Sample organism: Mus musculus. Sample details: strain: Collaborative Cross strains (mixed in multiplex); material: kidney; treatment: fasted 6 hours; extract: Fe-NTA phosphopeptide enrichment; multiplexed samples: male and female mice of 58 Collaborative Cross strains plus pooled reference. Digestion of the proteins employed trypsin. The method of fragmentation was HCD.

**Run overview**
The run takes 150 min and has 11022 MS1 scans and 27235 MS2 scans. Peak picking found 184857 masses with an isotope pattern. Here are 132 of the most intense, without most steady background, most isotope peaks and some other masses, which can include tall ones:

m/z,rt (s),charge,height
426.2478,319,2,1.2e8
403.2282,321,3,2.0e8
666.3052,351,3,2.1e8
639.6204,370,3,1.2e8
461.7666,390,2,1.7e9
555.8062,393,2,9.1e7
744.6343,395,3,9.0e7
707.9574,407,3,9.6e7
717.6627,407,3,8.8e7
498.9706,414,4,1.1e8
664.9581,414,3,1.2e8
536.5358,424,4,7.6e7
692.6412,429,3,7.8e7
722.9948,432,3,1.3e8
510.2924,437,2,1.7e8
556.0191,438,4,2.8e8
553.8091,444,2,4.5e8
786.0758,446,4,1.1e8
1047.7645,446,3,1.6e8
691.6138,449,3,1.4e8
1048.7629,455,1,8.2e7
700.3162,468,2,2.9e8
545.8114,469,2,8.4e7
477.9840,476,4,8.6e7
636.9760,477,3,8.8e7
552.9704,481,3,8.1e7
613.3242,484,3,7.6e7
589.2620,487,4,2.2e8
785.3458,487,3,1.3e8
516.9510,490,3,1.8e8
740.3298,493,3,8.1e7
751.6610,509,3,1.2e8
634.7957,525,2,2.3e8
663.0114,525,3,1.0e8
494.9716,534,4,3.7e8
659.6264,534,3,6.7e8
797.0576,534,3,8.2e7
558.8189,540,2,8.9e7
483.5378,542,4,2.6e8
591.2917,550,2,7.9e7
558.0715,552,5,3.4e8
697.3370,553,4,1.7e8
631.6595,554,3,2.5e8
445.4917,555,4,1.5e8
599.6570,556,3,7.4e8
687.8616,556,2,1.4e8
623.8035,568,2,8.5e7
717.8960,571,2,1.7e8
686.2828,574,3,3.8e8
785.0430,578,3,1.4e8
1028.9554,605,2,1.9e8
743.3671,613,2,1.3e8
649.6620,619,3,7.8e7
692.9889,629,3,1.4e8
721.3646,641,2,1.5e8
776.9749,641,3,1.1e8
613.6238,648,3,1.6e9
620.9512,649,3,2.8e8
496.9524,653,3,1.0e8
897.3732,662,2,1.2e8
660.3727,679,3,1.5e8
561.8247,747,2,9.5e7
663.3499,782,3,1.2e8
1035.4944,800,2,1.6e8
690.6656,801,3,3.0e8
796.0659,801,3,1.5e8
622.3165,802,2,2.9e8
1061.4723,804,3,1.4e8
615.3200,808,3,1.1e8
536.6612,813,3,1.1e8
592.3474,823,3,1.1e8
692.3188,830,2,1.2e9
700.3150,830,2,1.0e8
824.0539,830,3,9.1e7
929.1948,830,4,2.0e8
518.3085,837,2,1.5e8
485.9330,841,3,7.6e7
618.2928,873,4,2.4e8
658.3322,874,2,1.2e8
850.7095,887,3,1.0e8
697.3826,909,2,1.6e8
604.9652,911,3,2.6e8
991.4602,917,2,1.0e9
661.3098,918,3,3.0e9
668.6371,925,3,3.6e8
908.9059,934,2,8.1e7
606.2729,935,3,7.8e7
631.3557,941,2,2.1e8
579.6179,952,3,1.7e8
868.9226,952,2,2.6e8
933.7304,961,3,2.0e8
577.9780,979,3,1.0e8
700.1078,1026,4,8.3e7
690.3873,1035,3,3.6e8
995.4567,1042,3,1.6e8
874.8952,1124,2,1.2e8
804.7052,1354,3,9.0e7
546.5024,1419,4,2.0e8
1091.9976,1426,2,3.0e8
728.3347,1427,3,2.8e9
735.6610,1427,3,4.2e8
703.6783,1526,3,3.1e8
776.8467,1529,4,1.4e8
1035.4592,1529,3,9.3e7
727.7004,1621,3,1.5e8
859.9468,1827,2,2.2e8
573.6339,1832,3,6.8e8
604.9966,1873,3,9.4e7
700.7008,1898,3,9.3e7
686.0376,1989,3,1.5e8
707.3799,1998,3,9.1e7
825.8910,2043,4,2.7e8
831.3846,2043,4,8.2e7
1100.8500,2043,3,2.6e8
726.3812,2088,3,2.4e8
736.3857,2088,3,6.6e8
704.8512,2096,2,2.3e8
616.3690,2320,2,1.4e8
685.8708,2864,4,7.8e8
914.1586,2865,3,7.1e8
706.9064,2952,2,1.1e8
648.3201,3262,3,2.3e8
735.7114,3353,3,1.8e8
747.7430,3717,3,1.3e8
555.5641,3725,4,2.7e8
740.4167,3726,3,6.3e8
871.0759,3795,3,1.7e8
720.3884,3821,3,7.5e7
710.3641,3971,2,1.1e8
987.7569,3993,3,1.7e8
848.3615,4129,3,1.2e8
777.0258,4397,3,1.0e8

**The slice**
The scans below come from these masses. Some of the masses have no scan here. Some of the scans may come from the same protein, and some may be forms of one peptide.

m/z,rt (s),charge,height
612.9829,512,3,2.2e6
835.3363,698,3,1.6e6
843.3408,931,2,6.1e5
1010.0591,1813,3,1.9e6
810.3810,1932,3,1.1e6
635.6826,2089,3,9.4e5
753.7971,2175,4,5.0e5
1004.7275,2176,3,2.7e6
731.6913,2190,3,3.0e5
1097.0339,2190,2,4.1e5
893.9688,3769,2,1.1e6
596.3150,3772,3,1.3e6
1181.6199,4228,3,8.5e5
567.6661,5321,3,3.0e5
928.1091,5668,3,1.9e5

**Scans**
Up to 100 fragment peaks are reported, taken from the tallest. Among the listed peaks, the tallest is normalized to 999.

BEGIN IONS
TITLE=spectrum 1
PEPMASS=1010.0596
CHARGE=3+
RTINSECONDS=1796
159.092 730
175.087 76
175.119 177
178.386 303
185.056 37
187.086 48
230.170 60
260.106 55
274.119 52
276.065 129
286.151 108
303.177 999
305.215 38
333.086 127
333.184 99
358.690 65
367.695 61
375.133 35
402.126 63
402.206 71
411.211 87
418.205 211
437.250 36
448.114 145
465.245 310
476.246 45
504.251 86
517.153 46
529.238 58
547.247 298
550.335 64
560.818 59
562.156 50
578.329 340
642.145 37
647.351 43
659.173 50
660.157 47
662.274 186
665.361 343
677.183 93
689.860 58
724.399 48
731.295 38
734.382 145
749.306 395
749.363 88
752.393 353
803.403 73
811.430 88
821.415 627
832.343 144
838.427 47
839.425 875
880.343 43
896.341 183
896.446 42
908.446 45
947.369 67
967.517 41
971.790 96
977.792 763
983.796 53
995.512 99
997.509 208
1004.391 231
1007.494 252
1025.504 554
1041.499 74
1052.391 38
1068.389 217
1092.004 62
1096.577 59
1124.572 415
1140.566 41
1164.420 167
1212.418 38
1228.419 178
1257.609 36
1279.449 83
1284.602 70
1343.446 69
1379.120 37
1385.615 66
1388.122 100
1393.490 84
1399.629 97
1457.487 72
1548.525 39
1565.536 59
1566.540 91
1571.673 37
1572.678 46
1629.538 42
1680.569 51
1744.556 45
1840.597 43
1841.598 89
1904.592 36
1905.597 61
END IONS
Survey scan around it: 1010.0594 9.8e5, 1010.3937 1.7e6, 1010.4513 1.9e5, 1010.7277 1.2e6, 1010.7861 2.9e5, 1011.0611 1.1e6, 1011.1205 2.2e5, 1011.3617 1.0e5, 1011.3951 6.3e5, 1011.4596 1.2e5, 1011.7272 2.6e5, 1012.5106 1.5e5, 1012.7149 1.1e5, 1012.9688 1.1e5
Proposed sequence: [+304.2071]-C[+57.0215]ISSSWVC[+57.0215]DGDNDC[+57.0215]GDM[+15.9949]SDEDQR
Assignment confidence: 0.99
Source protein: Low-density lipoprotein receptor-related protein 2 (Lrp2, A2ARV4)
Peak annotations:
y1: 175.119
y2: 303.177
y3: 418.205
y4: 547.247
y5: 662.274
y6: 749.306
y7: 896.341
y9: 1068.389
y10: 1228.419
y11: 1343.446
y12: 1457.487
y14: 1629.538
y15: 1744.556
y16: 1904.592
b1: 465.245
b2: 578.329
b3: 665.361
b4: 752.393
b5: 839.425
b6: 1025.504
b7: 1124.572
b8: 1284.602
b9: 1399.629
b11: 1571.673
y2-NH3: 286.151
y4-H2O: 529.238
y6-H2O: 731.295
y7-CH4SO: 832.343
y8-CH4SO: 947.369
y10-CH4SO: 1164.420
y11-CH4SO: 1279.449
y12-CH4SO: 1393.490
y14-CH4SO: 1565.536
y15-CH4SO: 1680.569
y16-CH4SO: 1840.597
b3-H2O: 647.351
b4-H2O: 734.382
b5-H2O: 821.415
b6-H2O: 1007.494
a1: 437.250
a2: 550.335
a4: 724.399
a5: 811.430
a6: 997.509
a7: 1096.577
precursor-NH3 3+: 1004.391
internal VC[+57.0215]: 260.106
internal SW: 274.119
internal C[+57.0215]D: 276.065
internal C[+57.0215]DG: 333.086
internal VC[+57.0215]D: 375.133
internal DGDN: 402.126
internal C[+57.0215]DGD: 448.114
W immonium: 159.092
cleaved tag: 305.215
y14-CH4SO isotope: 1566.540
b11 isotope: 1572.678
y16-CH4SO isotope: 1841.598
y16 isotope: 1905.597

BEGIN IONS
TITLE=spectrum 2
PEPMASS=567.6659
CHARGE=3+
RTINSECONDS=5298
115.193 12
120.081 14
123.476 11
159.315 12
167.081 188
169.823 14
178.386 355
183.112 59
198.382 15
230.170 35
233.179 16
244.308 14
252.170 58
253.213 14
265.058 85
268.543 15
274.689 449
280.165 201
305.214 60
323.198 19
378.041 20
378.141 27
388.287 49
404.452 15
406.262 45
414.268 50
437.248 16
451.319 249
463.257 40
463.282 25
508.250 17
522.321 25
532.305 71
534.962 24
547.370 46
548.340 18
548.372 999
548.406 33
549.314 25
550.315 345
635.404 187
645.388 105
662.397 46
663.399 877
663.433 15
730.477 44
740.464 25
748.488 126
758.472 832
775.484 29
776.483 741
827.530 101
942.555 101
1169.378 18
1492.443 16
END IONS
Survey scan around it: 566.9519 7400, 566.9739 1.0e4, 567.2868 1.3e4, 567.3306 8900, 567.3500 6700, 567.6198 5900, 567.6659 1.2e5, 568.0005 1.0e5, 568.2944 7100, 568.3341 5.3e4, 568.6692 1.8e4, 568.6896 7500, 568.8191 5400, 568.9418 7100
Proposed sequence: [+304.2071]-TGSLLPS[+79.9663]LPK[+304.2071]
Assignment confidence: 0.99
Source protein: Low-density lipoprotein receptor-related protein 2 (Lrp2, A2ARV4)
Peak annotations:
y1: 451.319
y2: 548.372
y2 2+: 274.689
y5 2+: 463.257
b1: 406.262
b2: 463.282
b3: 550.315
b4: 663.399
b5: 776.483
y4-H3PO4: 730.477
y5-H3PO4: 827.530
y5-H3PO4 2+: 414.268
b3-H2O: 532.305
b4-H2O: 645.388
b5-H2O: 758.472
b7-H3PO4: 942.555
a3: 522.321
a4: 635.404
a5: 748.488
internal PS[+79.9663]: 265.058
internal LPS[+79.9663]: 378.141
cleaved tag: 305.214

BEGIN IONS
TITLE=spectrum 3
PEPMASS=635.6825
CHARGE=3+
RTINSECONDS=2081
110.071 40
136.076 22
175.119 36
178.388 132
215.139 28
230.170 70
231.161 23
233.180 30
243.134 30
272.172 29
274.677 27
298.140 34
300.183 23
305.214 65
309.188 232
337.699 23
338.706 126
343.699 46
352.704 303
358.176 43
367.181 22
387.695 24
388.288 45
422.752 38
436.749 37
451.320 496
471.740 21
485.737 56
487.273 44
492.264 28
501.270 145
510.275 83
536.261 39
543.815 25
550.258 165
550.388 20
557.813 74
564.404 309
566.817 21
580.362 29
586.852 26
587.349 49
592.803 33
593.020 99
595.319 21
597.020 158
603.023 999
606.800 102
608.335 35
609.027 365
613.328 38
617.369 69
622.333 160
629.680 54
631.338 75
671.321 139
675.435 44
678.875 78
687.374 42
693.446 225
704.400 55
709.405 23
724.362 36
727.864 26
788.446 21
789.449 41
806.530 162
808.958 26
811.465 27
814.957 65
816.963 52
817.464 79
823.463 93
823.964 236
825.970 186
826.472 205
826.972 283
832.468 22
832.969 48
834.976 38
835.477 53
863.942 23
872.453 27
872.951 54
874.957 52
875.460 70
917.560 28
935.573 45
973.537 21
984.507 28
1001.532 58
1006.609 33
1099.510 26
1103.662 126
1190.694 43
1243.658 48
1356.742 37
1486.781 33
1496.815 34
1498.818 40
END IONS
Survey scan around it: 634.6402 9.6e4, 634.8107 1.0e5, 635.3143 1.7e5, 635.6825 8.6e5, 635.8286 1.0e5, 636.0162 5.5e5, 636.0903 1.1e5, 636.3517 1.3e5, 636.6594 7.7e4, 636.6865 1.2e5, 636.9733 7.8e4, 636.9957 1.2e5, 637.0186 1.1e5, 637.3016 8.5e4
Proposed sequence: [+304.2071]-RSS[+79.9663]SPAELELK[+304.2071]
Assignment confidence: 0.85
Also possible: [+304.2071]-RS[+79.9663]SSPAELELK[+304.2071], 0.05; [+304.2071]-RSSS[+79.9663]PAELELK[+304.2071], 0.05
Source protein: Ral GTPase-activating protein subunit alpha-2 (Ralgapa2, A3KGS3)
Peak annotations under the best match:
y1: 451.320
y2: 564.404
y3: 693.446
y4: 806.530
y5: 935.573
y6: 1006.609
y7: 1103.662
y8: 1190.694
b1 2+: 231.161
b2 2+: 274.677
b3 2+: 358.176
b6 2+: 485.737
b7: 1099.510
b7 2+: 550.258
b8 2+: 606.800
b9 2+: 671.321
b10 2+: 727.864
y3-H2O: 675.435
y5-H2O: 917.560
y8-H2O 2+: 586.852
b3-H3PO4: 617.369
b3-H3PO4 2+: 309.188
b4-H3PO4: 704.400
b4-H3PO4 2+: 352.704
b6-H3PO4 2+: 436.749
b7-H3PO4: 1001.532
b7-H3PO4 2+: 501.270
b8-H3PO4 2+: 557.813
b9-H3PO4: 1243.658
b9-H3PO4 2+: 622.333
b10-H3PO4: 1356.742
b10-H3PO4 2+: 678.875
precursor-H3PO4 3+: 603.023
precursor-H2O 3+: 629.680
internal EL-CO: 215.139
internal EL: 243.134
internal PAE: 298.140
cleaved tag: 305.214

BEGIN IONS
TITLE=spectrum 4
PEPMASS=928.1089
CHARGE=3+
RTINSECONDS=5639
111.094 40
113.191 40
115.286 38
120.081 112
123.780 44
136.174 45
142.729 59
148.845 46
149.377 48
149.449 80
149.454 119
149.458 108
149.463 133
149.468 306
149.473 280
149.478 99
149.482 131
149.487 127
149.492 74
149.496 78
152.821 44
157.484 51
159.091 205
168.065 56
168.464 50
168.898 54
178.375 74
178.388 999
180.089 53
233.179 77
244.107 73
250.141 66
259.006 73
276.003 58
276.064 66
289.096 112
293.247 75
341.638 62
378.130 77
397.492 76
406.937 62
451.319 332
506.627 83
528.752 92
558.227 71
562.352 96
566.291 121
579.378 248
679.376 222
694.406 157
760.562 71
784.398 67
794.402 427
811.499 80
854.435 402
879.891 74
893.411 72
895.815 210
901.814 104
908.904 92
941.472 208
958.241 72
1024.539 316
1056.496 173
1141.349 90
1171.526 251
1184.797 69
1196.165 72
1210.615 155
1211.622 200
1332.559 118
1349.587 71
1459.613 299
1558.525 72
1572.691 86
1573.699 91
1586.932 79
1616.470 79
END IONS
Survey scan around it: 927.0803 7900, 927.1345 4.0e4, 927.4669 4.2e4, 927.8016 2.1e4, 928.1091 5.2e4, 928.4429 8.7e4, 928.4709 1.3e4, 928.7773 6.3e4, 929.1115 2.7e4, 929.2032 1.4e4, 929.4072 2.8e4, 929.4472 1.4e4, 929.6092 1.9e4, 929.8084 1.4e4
Proposed sequence: [+304.2071]-TC[+57.0215]IDFDDC[+57.0215]QIWGIC[+57.0215]DQK[+304.2071]
Assignment confidence: 0.99
Source protein: Low-density lipoprotein receptor-related protein 2 (Lrp2, A2ARV4)
Peak annotations:
y1: 451.319
y2: 579.378
y3: 694.406
y4: 854.435
y6: 1024.539
y7: 1210.615
b2: 566.291
b3: 679.376
b4: 794.402
b5: 941.472
b6: 1056.496
b7: 1171.526
b9: 1459.613
b10: 1572.691
y2-NH3: 562.352
internal DFD: 378.130
F immonium: 120.081
W immonium: 159.091
y7 isotope: 1211.622
b10 isotope: 1573.699

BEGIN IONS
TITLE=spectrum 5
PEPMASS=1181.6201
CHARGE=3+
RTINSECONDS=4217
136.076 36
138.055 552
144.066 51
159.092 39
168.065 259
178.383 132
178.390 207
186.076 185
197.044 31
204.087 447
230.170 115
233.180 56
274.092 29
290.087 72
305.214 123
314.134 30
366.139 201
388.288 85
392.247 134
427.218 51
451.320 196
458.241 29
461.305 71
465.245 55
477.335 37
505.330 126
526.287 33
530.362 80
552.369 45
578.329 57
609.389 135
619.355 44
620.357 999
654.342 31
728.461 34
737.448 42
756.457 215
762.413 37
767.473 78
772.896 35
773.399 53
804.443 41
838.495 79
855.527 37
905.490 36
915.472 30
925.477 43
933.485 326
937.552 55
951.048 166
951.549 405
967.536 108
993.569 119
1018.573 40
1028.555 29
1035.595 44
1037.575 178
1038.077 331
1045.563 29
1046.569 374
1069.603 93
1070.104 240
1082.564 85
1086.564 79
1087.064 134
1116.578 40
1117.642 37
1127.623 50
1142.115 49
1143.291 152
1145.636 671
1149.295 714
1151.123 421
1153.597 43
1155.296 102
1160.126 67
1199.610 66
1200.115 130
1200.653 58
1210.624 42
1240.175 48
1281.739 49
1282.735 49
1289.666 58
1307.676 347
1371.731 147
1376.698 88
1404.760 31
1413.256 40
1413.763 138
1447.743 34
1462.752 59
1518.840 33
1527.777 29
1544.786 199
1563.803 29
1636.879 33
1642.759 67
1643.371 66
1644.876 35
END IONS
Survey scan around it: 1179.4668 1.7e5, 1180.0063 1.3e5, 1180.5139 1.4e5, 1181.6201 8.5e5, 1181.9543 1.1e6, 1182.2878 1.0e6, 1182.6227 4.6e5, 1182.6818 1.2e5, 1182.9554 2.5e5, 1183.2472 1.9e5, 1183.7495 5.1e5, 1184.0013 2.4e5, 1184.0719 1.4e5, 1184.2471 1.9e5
Proposed sequence: [+304.2071]-SIDPSEIVPEPK[+304.2071]PAS[+79.9663]PGADETQGTK[+304.2071]
Assignment confidence: 0.99
Source protein: Low-density lipoprotein receptor-related protein 2 (Lrp2, A2ARV4)
Peak annotations:
y1: 451.320
y2: 552.369
y3: 609.389
y4: 737.448
y5: 838.495
y6: 967.536
y7: 1082.564
y8: 1153.597
y9: 1210.624
y10: 1307.676
y10 2+: 654.342
y13: 1642.759
y15 2+: 1086.564
y17 2+: 1199.610
b1: 392.247
b2: 505.330
b3: 620.357
b5: 804.443
b6: 933.485
b7: 1046.569
b8: 1145.636
b10: 1371.731
b12 2+: 951.048
y10-H2O: 1289.666
y11-H3PO4: 1376.698
y12-H3PO4: 1447.743
y13-H3PO4: 1544.786
y13-H3PO4 2+: 772.896
y15-H3PO4 2+: 1037.575
y22-H3PO4 2+: 1413.256
b6-H2O: 915.472
b7-H2O: 1028.555
b8-H2O: 1127.623
b15-H3PO4 2+: 1069.603
a2: 477.335
a6: 905.490
a7: 1018.573
a8: 1117.642
internal PSE: 314.134
internal PSEI: 427.218
internal PSEIV: 526.287
internal PK[+304.2071]: 530.362
internal PEPK[+304.2071]: 756.457
cleaved tag: 305.214
y13-H3PO4 2+ isotope: 773.399
y15-H3PO4 2+ isotope: 1038.077
y15 2+ isotope: 1087.064
y17 2+ isotope: 1200.115

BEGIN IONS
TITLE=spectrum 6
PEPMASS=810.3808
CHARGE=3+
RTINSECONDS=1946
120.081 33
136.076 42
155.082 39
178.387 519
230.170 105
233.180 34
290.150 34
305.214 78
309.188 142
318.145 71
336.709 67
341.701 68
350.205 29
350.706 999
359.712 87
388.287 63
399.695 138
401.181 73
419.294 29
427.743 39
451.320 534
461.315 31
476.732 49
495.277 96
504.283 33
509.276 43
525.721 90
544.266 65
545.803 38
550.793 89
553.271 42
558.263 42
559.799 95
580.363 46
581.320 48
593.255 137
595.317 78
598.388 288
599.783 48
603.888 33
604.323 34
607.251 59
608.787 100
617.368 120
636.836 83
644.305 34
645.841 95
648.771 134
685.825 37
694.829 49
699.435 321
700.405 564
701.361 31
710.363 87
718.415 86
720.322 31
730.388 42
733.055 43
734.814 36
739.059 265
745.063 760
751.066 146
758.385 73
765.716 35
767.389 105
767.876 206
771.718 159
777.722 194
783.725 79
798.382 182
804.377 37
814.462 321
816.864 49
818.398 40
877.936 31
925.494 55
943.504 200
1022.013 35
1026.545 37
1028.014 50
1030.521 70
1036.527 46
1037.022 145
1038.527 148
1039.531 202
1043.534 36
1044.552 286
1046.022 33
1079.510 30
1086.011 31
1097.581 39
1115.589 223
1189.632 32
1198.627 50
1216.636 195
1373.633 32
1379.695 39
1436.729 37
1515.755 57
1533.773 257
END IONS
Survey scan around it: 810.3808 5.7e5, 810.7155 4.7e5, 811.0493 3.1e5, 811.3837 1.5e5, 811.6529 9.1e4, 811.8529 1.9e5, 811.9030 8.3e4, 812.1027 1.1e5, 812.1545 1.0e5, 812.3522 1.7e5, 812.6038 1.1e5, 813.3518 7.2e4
Proposed sequence: [+304.2071]-RSS[+79.9663]T[+79.9663]PGYTATEDTFK[+304.2071]
Assignment confidence: 0.60
Also possible: [+304.2071]-RS[+79.9663]ST[+79.9663]PGYTATEDTFK[+304.2071], 0.35
Source protein: Low-density lipoprotein receptor-related protein 2 (Lrp2, A2ARV4)
Peak annotations under the best match:
y1: 451.320
y2: 598.388
y3: 699.435
y4: 814.462
y5: 943.504
y6: 1044.552
y7: 1115.589
y8: 1216.636
y9: 1379.695
y10: 1436.729
y11: 1533.773
y11 2+: 767.389
b1: 461.315
b6 2+: 525.721
b7 2+: 607.251
y5-H2O: 925.494
y6-H2O: 1026.545
y7-H2O: 1097.581
y8-H2O: 1198.627
y11-H2O: 1515.755
y11-H2O 2+: 758.385
b3-H3PO4: 617.368
b3-H3PO4 2+: 309.188
b4-H3PO4: 798.382
b4-H3PO4 2+: 399.695
b6-H3PO4 2+: 476.732
b7-H3PO4 2+: 558.263
b8-H3PO4 2+: 608.787
b8-H2O 2+: 648.771
b9-H3PO4 2+: 644.305
b10-H3PO4 2+: 694.829
b10-H2O 2+: 734.814
b12-H3PO4 2+: 816.864
precursor-H3PO4 3+: 777.722
precursor-H2O 3+: 804.377
internal PG: 155.082
internal PGY: 318.145
F immonium: 120.081
Y immonium: 136.076
cleaved tag: 305.214

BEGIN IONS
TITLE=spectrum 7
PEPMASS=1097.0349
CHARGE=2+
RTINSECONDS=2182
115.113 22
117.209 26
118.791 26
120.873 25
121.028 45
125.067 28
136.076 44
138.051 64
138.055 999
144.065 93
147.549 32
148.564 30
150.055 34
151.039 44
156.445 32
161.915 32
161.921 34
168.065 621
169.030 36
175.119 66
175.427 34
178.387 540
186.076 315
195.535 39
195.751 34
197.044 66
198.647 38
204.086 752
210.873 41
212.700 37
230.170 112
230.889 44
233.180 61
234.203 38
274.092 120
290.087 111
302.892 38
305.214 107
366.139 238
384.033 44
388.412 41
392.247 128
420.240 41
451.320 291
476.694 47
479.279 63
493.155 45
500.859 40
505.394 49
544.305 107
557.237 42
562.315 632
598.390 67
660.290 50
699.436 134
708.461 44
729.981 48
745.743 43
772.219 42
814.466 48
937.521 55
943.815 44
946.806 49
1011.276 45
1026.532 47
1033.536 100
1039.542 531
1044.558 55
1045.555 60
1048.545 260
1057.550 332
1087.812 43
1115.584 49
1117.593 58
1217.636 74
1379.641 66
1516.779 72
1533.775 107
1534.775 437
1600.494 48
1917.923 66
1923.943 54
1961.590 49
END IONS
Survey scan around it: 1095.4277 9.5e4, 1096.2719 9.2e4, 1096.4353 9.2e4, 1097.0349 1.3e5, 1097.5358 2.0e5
Proposed sequence: [+304.2071]-SST[+79.9663]PGYTATEDTFK[+304.2071]
Assignment confidence: 0.95
Source protein: Low-density lipoprotein receptor-related protein 2 (Lrp2, A2ARV4)
Peak annotations:
y1: 451.320
y2: 598.390
y3: 699.436
y4: 814.466
y6: 1044.558
y7: 1115.584
y11: 1533.775
b1: 392.247
b2: 479.279
b3: 660.290
b3-H3PO4: 562.315
Y immonium: 136.076
cleaved tag: 305.214
y6 isotope: 1045.555

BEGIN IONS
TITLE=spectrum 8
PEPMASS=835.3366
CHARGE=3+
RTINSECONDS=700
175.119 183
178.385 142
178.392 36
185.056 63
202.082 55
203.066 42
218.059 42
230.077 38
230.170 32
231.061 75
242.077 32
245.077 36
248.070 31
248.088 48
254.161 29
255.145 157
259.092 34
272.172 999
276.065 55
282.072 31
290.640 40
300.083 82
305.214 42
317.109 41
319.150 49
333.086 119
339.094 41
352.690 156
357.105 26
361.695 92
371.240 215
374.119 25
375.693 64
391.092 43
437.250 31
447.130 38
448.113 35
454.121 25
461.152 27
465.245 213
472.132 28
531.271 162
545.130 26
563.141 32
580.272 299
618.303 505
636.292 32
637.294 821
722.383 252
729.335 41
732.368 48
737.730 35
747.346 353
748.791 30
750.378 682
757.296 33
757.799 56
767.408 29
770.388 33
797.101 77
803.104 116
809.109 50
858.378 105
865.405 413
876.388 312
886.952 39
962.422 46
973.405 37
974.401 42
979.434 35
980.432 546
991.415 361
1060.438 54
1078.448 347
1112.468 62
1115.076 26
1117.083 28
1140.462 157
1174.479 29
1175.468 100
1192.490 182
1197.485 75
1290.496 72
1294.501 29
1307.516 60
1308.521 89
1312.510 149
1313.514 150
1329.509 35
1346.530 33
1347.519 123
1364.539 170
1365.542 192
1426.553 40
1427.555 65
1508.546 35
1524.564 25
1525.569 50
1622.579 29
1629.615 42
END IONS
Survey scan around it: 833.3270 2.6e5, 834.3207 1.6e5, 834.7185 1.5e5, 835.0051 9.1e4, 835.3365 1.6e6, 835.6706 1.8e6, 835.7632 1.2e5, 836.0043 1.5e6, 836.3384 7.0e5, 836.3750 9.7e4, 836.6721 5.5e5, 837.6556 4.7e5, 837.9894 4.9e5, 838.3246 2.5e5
Proposed sequence: [+304.2071]-C[+57.0215]DGIDDC[+57.0215]GDNSDEESC[+57.0215]VPR
Assignment confidence: 0.99
Source protein: Low-density lipoprotein receptor-related protein 2 (Lrp2, A2ARV4)
Peak annotations:
y1: 175.119
y2: 272.172
y3: 371.240
y4: 531.271
y5: 618.303
y6: 747.346
y7: 876.388
y8: 991.415
y9: 1078.448
y10: 1192.490
y11: 1307.516
y12: 1364.539
y13: 1524.564
b1: 465.245
b2: 580.272
b3: 637.294
b4: 750.378
b5: 865.405
b6: 980.432
b7: 1140.462
b8: 1197.485
b9: 1312.510
b10: 1426.553
y2-H2O: 254.161
y2-NH3: 255.145
y6-H2O: 729.335
y7-H2O: 858.378
y8-H2O: 973.405
y9-H2O: 1060.438
y10-H2O: 1174.479
y10-NH3: 1175.468
y11-NH3: 1290.496
y12-H2O: 1346.530
y12-NH3: 1347.519
y14-NH3: 1622.579
b4-H2O: 732.368
b6-H2O: 962.422
b9-H2O: 1294.501
a1: 437.250
a4: 722.383
a7: 1112.468
internal SD-H2O: 185.056
internal NS: 202.082
internal SD: 203.066
internal C[+57.0215]G: 218.059
internal DN: 230.077
internal DD: 231.061
internal DE: 245.077
internal SC[+57.0215]: 248.070
internal EE: 259.092
internal DC[+57.0215]: 276.065
internal DNS: 317.109
internal DC[+57.0215]G: 333.086
internal DEE: 374.119
internal DDC[+57.0215]: 391.092
internal C[+57.0215]GDN: 447.130
internal DDC[+57.0215]G: 448.113
internal SDEE: 461.152
cleaved tag: 305.214
y8-H2O isotope: 974.401
y11 isotope: 1308.521
b9 isotope: 1313.514
y12 isotope: 1365.542
b10 isotope: 1427.555

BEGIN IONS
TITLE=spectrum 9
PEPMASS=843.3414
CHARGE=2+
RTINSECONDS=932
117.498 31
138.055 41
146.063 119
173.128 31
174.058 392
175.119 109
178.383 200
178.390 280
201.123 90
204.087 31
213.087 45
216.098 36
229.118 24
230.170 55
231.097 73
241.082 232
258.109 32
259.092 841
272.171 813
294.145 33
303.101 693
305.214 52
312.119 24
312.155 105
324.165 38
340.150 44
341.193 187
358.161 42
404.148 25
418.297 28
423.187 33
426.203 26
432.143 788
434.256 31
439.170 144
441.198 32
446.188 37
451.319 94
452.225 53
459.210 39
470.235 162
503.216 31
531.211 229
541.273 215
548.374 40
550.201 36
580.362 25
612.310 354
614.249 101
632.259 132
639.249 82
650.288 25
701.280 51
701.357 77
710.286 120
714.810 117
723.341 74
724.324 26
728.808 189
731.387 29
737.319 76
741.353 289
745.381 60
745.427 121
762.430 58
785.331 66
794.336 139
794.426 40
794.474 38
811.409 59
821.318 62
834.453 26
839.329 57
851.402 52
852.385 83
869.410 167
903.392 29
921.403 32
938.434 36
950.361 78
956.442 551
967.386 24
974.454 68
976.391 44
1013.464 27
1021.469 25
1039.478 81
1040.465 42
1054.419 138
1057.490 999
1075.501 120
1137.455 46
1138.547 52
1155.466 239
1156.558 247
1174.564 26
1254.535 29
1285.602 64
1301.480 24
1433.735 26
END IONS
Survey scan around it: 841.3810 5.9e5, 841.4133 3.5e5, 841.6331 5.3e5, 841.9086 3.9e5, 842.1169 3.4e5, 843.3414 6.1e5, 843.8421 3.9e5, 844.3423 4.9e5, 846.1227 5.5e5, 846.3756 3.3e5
Proposed sequence: [+42.0106]-MEEVTSQEAAES[+79.9663]PR
Assignment confidence: 0.99
Source protein: Zinc finger protein 655 (Znf655, Q9CZP3)
Peak annotations:
y1: 175.119
y2: 272.171
y3: 439.170
y5: 639.249
y6: 710.286
y7: 839.329
y8: 967.386
y9: 1054.419
y10: 1155.466
y11: 1254.535
b1: 174.058
b2: 303.101
b3: 432.143
b4: 531.211
b5: 632.259
b8: 976.391
y3-H3PO4: 341.193
y4-H3PO4: 470.235
y4-H2O: 550.201
y5-H3PO4: 541.273
y6-H3PO4: 612.310
y7-H3PO4: 741.353
y7-H2O: 821.318
y8-H3PO4: 869.410
y8-NH3: 950.361
y9-H3PO4: 956.442
y10-H3PO4: 1057.490
y10-H2O: 1137.455
y11-H3PO4: 1156.558
y12-H3PO4: 1285.602
b5-H2O: 614.249
b6-H2O: 701.280
a1: 146.063
a3: 404.148
a4: 503.216
internal VT-CO: 173.128
internal VT: 201.123
internal SQ: 216.098
internal EV: 229.118
internal EE-CO: 231.097
internal EE-H2O: 241.082
internal QE: 258.109
internal EE: 259.092
internal EEV-H2O: 340.150
internal EEV: 358.161
internal TSQE: 446.188
internal EEVT: 459.210

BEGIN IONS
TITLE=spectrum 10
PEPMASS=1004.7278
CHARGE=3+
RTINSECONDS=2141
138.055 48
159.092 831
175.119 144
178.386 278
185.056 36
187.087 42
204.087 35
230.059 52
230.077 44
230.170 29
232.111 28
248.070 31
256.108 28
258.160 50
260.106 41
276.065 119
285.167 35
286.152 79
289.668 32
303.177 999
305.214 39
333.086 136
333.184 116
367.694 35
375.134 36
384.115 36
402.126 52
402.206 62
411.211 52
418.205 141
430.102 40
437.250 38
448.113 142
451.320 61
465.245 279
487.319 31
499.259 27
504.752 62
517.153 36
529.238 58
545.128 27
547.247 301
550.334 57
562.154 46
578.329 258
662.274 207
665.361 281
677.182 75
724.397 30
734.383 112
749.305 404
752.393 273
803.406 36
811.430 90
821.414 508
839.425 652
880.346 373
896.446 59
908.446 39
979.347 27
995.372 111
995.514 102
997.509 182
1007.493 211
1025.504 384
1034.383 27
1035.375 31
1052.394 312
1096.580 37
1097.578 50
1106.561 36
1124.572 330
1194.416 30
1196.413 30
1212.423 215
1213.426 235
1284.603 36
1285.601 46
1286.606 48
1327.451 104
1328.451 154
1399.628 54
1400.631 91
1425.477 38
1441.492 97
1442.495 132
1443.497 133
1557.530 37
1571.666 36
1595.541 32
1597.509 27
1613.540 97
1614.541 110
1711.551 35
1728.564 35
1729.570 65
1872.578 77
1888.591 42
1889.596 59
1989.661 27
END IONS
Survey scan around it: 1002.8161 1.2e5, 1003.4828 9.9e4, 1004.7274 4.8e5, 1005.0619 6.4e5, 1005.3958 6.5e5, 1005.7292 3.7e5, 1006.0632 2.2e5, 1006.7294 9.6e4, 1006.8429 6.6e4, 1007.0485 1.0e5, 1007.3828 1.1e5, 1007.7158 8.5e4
Relative to scan 1, this peptide measures about 16.00 Da lighter. The peaks in common include scan 1's b9, b11, y1, y2, y3, y4, y5 and y6. Moved by the same mass: that scan's y7 to 880.346, y9 to 1052.394, y10 to 1212.423, y11 to 1327.451, y12 to 1441.492.
Proposed sequence: [+304.2071]-C[+57.0215]ISSSWVC[+57.0215]DGDNDC[+57.0215]GDMSDEDQR
Assignment confidence: 0.99
Source protein: Low-density lipoprotein receptor-related protein 2 (Lrp2, A2ARV4)
Peak annotations:
y1: 175.119
y2: 303.177
y3: 418.205
y4: 547.247
y5: 662.274
y6: 749.305
y7: 880.346
y8: 995.372
y9: 1052.394
y10: 1212.423
y11: 1327.451
y12: 1441.492
y14: 1613.540
y15: 1728.564
y16: 1888.591
b1: 465.245
b2: 578.329
b3: 665.361
b4: 752.393
b5: 839.425
b6: 1025.504
b7: 1124.572
b8: 1284.603
b9: 1399.628
b11: 1571.666
y2-H2O: 285.167
y2-NH3: 286.152
y4-H2O: 529.238
y9-H2O: 1034.383
y9-NH3: 1035.375
y10-H2O: 1194.416
y14-H2O: 1595.541
y15-NH3: 1711.551
b4-H2O: 734.383
b5-H2O: 821.414
b6-H2O: 1007.493
b7-H2O: 1106.561
a1: 437.250
a2: 550.334
a4: 724.397
a5: 811.430
a6: 997.509
a7: 1096.580
internal DN: 230.077
internal VC[+57.0215]-CO: 232.111
internal C[+57.0215]D-CO: 248.070
internal VC[+57.0215]: 260.106
internal C[+57.0215]D: 276.065
internal C[+57.0215]DG: 333.086
internal VC[+57.0215]D: 375.134
internal DGDN: 402.126
internal C[+57.0215]DGD: 448.113
W immonium: 159.092
cleaved tag: 305.214
a7 isotope: 1097.578
y10 isotope: 1213.426
b8 isotope: 1285.601
b8 2nd isotope: 1286.606
y11 isotope: 1328.451
b9 isotope: 1400.631
y12 isotope: 1442.495
y12 2nd isotope: 1443.497
y14 isotope: 1614.541
y15 isotope: 1729.570
y16 isotope: 1889.596

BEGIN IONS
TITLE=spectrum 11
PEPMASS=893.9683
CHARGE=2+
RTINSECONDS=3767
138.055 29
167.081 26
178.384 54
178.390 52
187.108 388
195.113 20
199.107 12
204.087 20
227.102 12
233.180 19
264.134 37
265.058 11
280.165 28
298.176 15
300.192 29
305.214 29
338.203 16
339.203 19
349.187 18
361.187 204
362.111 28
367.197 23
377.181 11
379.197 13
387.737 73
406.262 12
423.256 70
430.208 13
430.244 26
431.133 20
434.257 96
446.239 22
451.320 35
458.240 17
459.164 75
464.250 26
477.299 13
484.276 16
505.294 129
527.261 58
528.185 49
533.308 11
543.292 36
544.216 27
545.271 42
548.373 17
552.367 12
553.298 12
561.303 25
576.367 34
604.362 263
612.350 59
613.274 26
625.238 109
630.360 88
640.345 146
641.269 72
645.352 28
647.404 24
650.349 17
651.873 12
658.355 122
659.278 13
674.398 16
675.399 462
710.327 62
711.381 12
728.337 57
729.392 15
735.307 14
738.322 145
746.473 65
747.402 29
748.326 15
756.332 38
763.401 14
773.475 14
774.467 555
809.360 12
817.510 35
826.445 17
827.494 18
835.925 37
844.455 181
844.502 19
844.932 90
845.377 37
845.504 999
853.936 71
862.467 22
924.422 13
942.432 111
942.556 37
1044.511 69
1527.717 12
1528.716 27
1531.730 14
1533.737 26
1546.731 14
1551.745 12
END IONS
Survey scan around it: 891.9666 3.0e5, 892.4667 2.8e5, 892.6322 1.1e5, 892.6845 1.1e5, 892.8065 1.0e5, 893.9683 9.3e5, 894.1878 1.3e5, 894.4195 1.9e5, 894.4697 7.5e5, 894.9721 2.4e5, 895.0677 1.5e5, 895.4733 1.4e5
Proposed sequence: [+304.2071]-EAVAVAPPPS[+79.9663]PSLPA
Assignment confidence: 0.95
Also possible: [+304.2071]-EAVAVAPPPSPS[+79.9663]LPA, 0.05
Source protein: Low-density lipoprotein receptor-related protein 2 (Lrp2, A2ARV4)
Peak annotations under the best match:
y2: 187.108
y3: 300.192
y5: 484.276
y7: 748.326
y8: 845.377
y9: 942.432
b1: 434.257
b2: 505.294
b3: 604.362
b4: 675.399
b5: 774.467
b6: 845.504
b7: 942.556
y6-H3PO4: 553.298
y7-H3PO4: 650.349
y8-H3PO4: 747.402
y9-H3PO4: 844.455
y9-H2O: 924.422
b6-H2O: 827.494
a1: 406.262
a2: 477.299
a3: 576.367
a4: 647.404
a5: 746.473
a6: 817.510
internal PP: 195.113
internal PS[+79.9663]: 265.058
internal PSL-H2O: 280.165
internal PSL: 298.176
internal AVAP: 339.203
internal PPS[+79.9663]: 362.111
internal PPPS[+79.9663]: 459.164
internal PPS[+79.9663]PSL: 659.278
cleaved tag: 305.214

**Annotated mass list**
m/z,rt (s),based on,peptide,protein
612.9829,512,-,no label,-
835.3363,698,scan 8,[+304.2071]-C[+57.0215]DGIDDC[+57.0215]GDNSDEESC[+57.0215]VPR,Lrp2
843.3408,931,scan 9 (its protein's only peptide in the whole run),[+42.0106]-MEEVTSQEAAES[+79.9663]PR,Znf655 (rests on one peptide)
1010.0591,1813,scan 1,[+304.2071]-C[+57.0215]ISSSWVC[+57.0215]DGDNDC[+57.0215]GDM[+15.9949]SDEDQR,Lrp2
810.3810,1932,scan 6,[+304.2071]-RSS[+79.9663]T[+79.9663]PGYTATEDTFK[+304.2071] (site uncertain),Lrp2
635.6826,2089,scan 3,[+304.2071]-RSS[+79.9663]SPAELELK[+304.2071] (site uncertain),Ralgapa2
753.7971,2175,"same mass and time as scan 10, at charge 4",[+304.2071]-C[+57.0215]ISSSWVC[+57.0215]DGDNDC[+57.0215]GDMSDEDQR,Lrp2
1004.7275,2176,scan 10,[+304.2071]-C[+57.0215]ISSSWVC[+57.0215]DGDNDC[+57.0215]GDMSDEDQR,Lrp2
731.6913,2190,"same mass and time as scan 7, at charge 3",[+304.2071]-SST[+79.9663]PGYTATEDTFK[+304.2071],Lrp2
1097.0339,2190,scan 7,[+304.2071]-SST[+79.9663]PGYTATEDTFK[+304.2071],Lrp2
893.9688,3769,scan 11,[+304.2071]-EAVAVAPPPS[+79.9663]PSLPA (site uncertain),Lrp2
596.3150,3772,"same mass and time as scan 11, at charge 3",[+304.2071]-EAVAVAPPPS[+79.9663]PSLPA (site uncertain),Lrp2
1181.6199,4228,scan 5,[+304.2071]-SIDPSEIVPEPK[+304.2071]PAS[+79.9663]PGADETQGTK[+304.2071],Lrp2
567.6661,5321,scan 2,[+304.2071]-TGSLLPS[+79.9663]LPK[+304.2071],Lrp2
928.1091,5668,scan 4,[+304.2071]-TC[+57.0215]IDFDDC[+57.0215]QIWGIC[+57.0215]DQK[+304.2071],Lrp2

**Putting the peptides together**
- Scans 1, 2, 4, 5, 6, 7, 8, 10 and 11: 8 peptides of Low-density lipoprotein receptor-related protein 2 (Lrp2, A2ARV4). These scans cover residues 344-360, 2920-2942, 3741-3759, 4452-4461, 4563-4587, 4615-4629 and 4634-4648 of its 4660 residues.